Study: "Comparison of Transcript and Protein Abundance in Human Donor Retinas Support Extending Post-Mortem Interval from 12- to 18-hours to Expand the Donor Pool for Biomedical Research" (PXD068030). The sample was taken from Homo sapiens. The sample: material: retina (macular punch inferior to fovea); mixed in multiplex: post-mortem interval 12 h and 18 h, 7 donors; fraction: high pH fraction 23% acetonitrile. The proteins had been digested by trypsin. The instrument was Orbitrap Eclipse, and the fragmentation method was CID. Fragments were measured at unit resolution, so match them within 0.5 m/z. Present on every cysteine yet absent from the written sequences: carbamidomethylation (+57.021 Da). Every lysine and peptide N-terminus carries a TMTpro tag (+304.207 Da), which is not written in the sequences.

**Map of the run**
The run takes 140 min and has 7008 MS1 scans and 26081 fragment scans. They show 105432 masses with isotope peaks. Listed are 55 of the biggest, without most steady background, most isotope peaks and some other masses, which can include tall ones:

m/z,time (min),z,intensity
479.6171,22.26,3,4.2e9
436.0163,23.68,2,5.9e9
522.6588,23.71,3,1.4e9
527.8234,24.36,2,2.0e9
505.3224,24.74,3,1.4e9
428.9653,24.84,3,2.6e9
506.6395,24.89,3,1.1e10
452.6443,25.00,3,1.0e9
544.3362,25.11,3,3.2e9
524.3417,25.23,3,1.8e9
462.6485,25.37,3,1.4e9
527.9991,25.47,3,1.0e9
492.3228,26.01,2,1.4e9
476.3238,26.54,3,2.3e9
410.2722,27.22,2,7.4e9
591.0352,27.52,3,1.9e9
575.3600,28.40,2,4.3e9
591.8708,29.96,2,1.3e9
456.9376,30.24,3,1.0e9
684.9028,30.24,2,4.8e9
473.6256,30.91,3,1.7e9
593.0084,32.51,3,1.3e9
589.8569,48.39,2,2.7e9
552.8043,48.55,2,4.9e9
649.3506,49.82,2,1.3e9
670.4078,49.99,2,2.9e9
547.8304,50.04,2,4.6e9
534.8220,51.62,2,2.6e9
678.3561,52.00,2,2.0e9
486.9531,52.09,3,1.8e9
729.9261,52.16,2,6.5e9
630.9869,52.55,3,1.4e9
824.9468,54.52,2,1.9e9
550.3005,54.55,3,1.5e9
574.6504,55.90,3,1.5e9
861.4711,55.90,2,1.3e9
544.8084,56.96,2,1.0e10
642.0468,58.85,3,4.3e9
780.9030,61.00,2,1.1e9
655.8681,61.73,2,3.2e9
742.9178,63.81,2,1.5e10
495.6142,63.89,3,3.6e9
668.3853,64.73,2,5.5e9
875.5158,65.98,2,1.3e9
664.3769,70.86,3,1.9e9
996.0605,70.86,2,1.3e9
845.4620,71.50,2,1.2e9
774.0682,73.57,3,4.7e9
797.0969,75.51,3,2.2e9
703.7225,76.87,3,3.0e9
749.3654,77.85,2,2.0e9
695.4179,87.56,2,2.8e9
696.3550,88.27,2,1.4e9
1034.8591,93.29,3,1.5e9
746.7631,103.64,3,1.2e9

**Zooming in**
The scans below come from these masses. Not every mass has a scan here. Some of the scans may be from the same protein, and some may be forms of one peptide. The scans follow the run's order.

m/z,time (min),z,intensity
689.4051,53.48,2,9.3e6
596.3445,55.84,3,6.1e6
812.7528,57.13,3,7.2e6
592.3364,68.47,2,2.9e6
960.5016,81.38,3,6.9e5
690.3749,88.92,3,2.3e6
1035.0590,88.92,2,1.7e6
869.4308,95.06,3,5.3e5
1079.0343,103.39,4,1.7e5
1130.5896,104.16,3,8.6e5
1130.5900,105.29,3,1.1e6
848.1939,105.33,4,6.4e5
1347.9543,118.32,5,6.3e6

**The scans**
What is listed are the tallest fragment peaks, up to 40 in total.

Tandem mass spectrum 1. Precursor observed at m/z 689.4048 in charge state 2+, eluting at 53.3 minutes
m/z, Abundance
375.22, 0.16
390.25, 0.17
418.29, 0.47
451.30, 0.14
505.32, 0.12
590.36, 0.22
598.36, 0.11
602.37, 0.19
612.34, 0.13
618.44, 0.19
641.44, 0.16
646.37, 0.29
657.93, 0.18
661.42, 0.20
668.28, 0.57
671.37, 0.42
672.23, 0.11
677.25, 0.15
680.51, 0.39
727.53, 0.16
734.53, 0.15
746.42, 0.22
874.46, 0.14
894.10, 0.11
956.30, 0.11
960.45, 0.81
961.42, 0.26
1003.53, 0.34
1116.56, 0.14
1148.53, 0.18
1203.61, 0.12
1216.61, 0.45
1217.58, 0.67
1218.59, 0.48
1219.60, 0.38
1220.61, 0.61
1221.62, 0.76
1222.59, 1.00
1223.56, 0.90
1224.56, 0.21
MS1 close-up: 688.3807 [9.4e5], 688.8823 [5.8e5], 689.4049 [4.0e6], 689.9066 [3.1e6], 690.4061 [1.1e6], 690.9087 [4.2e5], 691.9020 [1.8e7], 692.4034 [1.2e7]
Candidate: ISLQQELSR, confident
Source protein: Golgin subfamily A member 4 (GOLGA4, Q13439)
Labelled peaks: y8 960.45, b1 418.29, prec-H2O^2 680.51, b6 1003.53, y8 iso1 961.42, a3 590.36, b4 746.42, b3 618.44, a1 390.25, y3 375.22, b7 1116.56, b5 874.46, b2 505.32, b8 1203.61

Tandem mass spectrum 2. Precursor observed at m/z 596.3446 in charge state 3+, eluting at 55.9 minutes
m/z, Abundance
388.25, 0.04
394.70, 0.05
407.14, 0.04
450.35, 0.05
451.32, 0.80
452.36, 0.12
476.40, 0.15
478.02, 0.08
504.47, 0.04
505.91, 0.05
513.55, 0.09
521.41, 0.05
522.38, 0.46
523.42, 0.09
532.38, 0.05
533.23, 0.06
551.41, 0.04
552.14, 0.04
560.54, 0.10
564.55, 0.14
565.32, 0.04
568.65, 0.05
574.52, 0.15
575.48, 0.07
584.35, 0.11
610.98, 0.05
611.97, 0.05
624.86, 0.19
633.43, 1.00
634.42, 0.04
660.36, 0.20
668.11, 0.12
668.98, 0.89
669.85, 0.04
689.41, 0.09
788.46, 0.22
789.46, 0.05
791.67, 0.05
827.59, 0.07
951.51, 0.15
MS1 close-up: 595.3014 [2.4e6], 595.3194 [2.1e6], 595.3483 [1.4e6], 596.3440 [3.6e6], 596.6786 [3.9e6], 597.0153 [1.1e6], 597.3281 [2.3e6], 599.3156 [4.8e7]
Candidate: AAIEVYNEAAK, confident
Source protein: BBSome complex member BBS4 (BBS4, Q96RK4)
Labelled peaks: b9^2 633.43, b10^2 668.98, y1 451.32, y2 522.38, b5 788.46, b6 951.51, b6^2 476.40, y1 iso1 452.36, y2 iso1 523.42, b4 689.41, b7^2 533.23, b5^2 394.70, b5 iso1 789.46, a3 532.38

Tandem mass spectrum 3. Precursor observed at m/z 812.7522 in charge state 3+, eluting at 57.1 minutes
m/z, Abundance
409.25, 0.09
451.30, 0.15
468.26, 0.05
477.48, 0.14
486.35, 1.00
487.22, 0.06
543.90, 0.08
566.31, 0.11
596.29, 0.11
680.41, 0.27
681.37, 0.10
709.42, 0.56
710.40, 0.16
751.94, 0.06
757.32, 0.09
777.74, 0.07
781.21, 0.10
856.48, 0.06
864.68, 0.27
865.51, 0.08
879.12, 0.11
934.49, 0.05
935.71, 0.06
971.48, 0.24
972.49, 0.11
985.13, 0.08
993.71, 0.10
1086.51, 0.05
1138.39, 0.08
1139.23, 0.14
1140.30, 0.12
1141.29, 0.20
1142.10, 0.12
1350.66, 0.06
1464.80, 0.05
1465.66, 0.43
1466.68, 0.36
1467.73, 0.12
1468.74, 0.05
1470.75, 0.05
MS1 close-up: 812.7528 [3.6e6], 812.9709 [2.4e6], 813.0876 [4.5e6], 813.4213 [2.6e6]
Candidate: YGAIPQTWEDPGHNDK, confident
Source protein: Inorganic pyrophosphatase (PPA1, Q15181)
Labelled peaks: y6^2 486.35, b4 709.42, b10 1465.66, b10 iso1 1466.68, y12^2 864.68, y3 680.41, y6 971.48, b4 iso1 710.40, y1 451.30, b3 596.29, y2 566.31, b13^2 879.12, y6 iso1 972.49, b15^2 993.71, y3 iso1 681.37, y4^2 409.25, y7^2 543.90, y15^2 985.13, b9 1350.66, y5-H2O 856.48, y10^2 751.94, b1 468.26, b6 934.49, y7 1086.51

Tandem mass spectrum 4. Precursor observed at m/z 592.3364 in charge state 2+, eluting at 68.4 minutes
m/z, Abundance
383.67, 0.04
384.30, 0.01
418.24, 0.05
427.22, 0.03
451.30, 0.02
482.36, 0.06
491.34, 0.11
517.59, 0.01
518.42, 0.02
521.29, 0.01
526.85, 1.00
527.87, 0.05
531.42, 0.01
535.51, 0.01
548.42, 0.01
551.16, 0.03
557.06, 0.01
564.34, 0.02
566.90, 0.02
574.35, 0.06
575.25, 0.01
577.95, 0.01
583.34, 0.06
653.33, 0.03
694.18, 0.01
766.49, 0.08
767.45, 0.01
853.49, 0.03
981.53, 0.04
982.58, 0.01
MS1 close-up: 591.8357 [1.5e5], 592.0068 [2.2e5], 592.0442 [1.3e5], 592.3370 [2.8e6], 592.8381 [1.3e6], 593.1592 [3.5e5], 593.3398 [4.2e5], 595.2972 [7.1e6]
Candidate: ANYLSQAL, fairly confident
Source protein: Aldehyde dehydrogenase, mitochondrial (ALDH2, P05091)
Labelled peaks: b4 766.49, prec-H2O^2 583.34, y4 418.24, b6 981.53, b5 853.49, b3 653.33, b4 iso1 767.45, b6 iso1 982.58

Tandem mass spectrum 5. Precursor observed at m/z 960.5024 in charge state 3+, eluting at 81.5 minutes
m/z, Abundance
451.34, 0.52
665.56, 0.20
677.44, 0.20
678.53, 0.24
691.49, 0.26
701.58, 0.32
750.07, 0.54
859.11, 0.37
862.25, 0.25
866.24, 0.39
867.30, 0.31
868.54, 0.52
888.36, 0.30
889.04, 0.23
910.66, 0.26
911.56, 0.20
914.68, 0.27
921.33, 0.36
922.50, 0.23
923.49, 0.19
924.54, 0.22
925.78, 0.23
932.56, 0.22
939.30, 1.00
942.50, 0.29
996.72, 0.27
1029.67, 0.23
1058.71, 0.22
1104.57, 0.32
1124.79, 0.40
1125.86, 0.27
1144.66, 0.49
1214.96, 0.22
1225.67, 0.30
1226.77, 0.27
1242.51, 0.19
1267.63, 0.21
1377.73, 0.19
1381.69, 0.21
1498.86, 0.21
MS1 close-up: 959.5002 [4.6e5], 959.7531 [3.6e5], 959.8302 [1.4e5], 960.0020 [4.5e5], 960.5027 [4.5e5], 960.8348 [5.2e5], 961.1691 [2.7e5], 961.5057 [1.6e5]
Candidate: VIAINVDDPDAANYN(-17.03)DINDVK, doubtful; VIAINVDDPDAANYNDIN(-17.03)DVK, doubtful
The fragments leave the site open.
Source protein: Inorganic pyrophosphatase (PPA1, Q15181), if the peptide is right
Labelled peaks (best match): b12^2 750.07, y13^2 868.54, y1 451.34, b8 1144.66, b4 701.58, y7 1104.57, b14^2 888.36, b6 914.68, y9^2 691.49, y14^2 925.78, b7 1029.67, b20^2 1214.96, y9 1381.69, b12 1498.86, y8 1267.63, y3 665.56

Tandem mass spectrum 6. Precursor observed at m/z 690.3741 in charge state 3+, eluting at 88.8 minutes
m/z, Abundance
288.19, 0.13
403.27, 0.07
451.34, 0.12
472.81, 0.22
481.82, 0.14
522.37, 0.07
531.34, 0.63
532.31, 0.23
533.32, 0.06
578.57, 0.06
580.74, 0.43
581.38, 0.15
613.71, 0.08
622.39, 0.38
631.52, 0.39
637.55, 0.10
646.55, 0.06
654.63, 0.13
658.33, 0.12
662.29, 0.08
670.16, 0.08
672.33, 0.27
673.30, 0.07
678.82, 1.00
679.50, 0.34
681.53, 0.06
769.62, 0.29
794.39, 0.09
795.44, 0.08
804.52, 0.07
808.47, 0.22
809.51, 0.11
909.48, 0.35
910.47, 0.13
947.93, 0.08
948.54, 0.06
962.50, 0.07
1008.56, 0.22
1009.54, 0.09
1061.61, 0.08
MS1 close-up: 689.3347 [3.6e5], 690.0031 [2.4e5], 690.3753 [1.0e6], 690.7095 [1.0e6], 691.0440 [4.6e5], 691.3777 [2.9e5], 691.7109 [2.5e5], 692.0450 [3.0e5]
Candidate: SSPDLTGVVTIYEDLR, confident
Source protein: Target of Myb1 membrane trafficking protein (TOM1, O60784)
Labelled peaks: b11-H2O^2 678.82, b8^2 531.34, b9^2 580.74, b10^2 631.52, b10-H2O^2 622.39, y7 909.48, b12^2 769.62, y4 532.31, y6 808.47, y8 1008.56, b7^2 481.82, y7 iso1 910.47, y2 288.19, a2 451.34, y6 iso1 809.51, y8 iso1 1009.54, b8 1061.61, b15^2 947.93, b8-H2O^2 522.37, b5 804.52, y3 403.27, b7 962.50, y4 iso1 533.32

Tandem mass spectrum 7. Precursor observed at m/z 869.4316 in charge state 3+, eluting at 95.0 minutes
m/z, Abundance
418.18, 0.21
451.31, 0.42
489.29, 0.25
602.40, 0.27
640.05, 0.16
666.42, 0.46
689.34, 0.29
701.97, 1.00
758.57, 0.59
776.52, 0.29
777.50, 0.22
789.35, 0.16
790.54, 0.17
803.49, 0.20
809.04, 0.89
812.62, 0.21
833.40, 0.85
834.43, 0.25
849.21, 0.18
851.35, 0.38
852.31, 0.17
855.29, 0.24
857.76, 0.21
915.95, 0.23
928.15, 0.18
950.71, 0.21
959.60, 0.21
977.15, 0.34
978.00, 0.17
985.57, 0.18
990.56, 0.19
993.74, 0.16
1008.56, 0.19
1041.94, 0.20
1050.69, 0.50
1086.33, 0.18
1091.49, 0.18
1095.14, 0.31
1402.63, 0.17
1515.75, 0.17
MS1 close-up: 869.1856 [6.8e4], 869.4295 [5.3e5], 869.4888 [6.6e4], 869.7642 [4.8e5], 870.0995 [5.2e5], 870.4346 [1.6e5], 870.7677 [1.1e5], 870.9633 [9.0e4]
Candidate: LEDEFDMFALTR(+0.98)GSSLADQR, fairly confident
Source protein: Target of Myb1 membrane trafficking protein (TOM1, O60784)
Labelled peaks: b9^2 701.97, b11^2 809.04, y8 833.40, b10^2 758.57, b16-H2O^2 1050.69, b8^2 666.42, y19^2 or b17^2 1095.14, y6 689.34, y7 776.52, y5 602.40, y4 489.29, y8 iso1 834.43, b13^2 915.95, y3 418.18, b14-H2O^2 950.71, b14^2 959.60, y9 990.56, y10 1091.49, b10 1515.75, b9 1402.63

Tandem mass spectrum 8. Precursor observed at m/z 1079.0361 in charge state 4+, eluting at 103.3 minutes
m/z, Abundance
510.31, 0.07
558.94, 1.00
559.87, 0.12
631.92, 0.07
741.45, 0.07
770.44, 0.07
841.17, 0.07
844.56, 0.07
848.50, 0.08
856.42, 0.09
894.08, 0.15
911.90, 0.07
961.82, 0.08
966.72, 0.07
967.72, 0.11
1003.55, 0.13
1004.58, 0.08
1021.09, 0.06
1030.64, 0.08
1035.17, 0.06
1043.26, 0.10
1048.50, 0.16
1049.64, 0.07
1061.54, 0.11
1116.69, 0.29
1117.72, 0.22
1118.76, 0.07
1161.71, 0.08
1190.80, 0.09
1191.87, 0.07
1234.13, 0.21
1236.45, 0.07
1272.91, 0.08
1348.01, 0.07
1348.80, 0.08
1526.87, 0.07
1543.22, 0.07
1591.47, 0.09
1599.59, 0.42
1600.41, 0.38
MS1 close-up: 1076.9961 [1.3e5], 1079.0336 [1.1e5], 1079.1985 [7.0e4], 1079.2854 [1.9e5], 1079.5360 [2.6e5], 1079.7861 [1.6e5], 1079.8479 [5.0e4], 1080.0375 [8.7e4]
Candidate: DDSIITVLTGN(+0.98)GDYYSSGNDLTNFTDIPPGGVEEK, doubtful; DDSIITVLTGNGDYYSSGNDLTN(+0.98)FTDIPPGGVEEK, doubtful; DDSIITVLTGNGDYYSSGN(+0.98)DLTNFTDIPPGGVEEK, doubtful
The fragments leave the site open.
Source protein: Enoyl-CoA delta isomerase 2 (ECI2, O75521), if the peptide is right
Labelled peaks (best match): y8^2 558.94, b27^2 1599.59, y8 1116.69, y8 iso1 1117.72, b7 1048.50, b8 1161.71, y21^2 1272.91, b7-H2O 1030.64, b7 iso1 1049.64, y7^2 510.31

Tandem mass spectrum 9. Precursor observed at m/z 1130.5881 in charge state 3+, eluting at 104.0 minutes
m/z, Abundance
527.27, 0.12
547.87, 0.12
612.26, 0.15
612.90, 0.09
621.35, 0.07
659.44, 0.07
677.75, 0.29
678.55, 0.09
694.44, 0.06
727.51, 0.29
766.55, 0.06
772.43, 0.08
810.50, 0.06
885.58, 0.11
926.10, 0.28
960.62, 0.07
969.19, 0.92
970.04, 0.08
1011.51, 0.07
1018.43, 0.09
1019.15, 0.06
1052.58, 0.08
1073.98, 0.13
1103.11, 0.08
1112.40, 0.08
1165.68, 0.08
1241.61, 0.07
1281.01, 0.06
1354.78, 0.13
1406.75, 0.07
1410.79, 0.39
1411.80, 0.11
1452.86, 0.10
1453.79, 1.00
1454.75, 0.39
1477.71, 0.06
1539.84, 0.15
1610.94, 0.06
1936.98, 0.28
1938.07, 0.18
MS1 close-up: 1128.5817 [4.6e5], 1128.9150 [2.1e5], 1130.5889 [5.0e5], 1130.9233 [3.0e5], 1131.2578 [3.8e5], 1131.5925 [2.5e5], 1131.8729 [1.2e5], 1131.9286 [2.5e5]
Candidate: VMSEM(+15.99)LTELVPTQAEPADLELLQELNR, tentative; VM(+15.99)SEMLTELVPTQAEPADLELLQELNR, tentative
The fragments leave the site open.
Source protein: Target of Myb1 membrane trafficking protein (TOM1, O60784)
Labelled peaks (best match): b10 1453.79, y17^2 969.19, y12 1410.79, b10 iso1 1454.75, b10^2 727.51, y17 1936.98, b14^2 926.10, y17 iso1 1938.07, y13 1539.84, b9 1354.78, y7 885.58, y12 iso1 1411.80, y18^2 1018.43, y6 772.43, y5 659.44, b6 1011.51, b8 1241.61, y14 1610.94

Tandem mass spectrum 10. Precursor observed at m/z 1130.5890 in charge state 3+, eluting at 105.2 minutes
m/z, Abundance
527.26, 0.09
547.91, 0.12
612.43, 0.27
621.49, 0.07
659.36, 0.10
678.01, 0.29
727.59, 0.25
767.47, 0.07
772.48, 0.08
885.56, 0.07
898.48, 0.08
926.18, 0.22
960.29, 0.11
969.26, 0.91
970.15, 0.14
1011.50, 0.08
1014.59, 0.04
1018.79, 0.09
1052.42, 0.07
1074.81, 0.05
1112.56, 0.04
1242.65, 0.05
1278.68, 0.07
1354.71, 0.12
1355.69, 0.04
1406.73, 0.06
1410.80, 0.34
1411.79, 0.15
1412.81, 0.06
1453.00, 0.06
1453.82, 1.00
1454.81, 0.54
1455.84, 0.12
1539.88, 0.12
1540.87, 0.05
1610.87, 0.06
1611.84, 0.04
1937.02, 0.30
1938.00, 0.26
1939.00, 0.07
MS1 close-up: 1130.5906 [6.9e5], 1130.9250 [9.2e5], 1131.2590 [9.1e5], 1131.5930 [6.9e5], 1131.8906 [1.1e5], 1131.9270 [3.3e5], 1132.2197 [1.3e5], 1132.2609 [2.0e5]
Candidate: VM(+15.99)SEMLTELVPTQAEPADLELLQELNR, fairly confident; VMSEM(+15.99)LTELVPTQAEPADLELLQELNR, doubtful
The fragments leave the site open.
Source protein: Target of Myb1 membrane trafficking protein (TOM1, O60784)
Labelled peaks (best match): b10 1453.82, y17^2 969.26, b10 iso1 1454.81, y12 1410.80, y17 1937.02, b9^2 678.01, y17 iso1 1938.00, b10^2 727.59, b14^2 926.18, y12 iso1 1411.79, b9 1354.71, y13 1539.88, y17-H2O^2 960.29, y5 659.36, y18^2 1018.79, b6 1011.50, y6 772.48, b5 898.48, b4 767.47, y7 885.56, y14 1610.87, y13 iso1 1540.87, y10 1242.65, b17^2 1074.81, b7 1112.56, y8 1014.59, b9 iso1 1355.69, y14 iso1 1611.84

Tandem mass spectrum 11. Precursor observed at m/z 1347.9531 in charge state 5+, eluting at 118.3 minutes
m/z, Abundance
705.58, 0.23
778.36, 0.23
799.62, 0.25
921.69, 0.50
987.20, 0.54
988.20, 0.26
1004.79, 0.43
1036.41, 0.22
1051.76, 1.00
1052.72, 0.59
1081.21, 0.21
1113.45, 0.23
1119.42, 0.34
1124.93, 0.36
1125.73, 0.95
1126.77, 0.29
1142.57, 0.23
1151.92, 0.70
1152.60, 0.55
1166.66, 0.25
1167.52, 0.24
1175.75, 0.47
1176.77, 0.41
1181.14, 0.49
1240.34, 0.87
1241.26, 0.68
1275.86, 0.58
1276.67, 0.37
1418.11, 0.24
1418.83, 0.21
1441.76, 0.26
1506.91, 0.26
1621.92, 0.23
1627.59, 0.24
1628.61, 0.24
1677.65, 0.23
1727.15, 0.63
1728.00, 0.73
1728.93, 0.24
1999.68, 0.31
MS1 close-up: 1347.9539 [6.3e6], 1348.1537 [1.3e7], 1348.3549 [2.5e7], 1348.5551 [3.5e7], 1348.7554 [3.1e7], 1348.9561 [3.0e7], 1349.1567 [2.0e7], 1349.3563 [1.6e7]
Candidate: unknown

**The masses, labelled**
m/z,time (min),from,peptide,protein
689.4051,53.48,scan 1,ISLQQELSR,GOLGA4
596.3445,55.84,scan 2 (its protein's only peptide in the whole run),AAIEVYNEAAK,BBS4 (rests on one peptide)
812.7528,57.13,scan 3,YGAIPQTWEDPGHNDK,PPA1
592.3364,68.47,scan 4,ANYLSQAL,ALDH2
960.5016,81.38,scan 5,VIAINVDDPDAANYN(-17.03)DINDVK (only a guess),"PPA1, if the peptide is right"
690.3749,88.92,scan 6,SSPDLTGVVTIYEDLR,TOM1
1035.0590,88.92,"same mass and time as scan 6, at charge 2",SSPDLTGVVTIYEDLR,TOM1
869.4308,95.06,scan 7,LEDEFDMFALTR(+0.98)GSSLADQR,TOM1
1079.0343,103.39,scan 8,DDSIITVLTGN(+0.98)GDYYSSGNDLTNFTDIPPGGVEEK (only a guess),"ECI2, if the peptide is right"
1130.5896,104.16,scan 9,VMSEM(+15.99)LTELVPTQAEPADLELLQELNR (site uncertain),TOM1
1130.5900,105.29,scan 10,VM(+15.99)SEMLTELVPTQAEPADLELLQELNR (site uncertain),TOM1
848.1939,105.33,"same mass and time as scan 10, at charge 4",VM(+15.99)SEMLTELVPTQAEPADLELLQELNR (site uncertain),TOM1
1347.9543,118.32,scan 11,unknown,-

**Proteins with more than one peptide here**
- Scans 6, 7, 9 and 10: 3 peptides of Target of Myb1 membrane trafficking protein (TOM1, O60784). These scans cover residues 130-145, 233-259 and 362-381 of its 492 residues.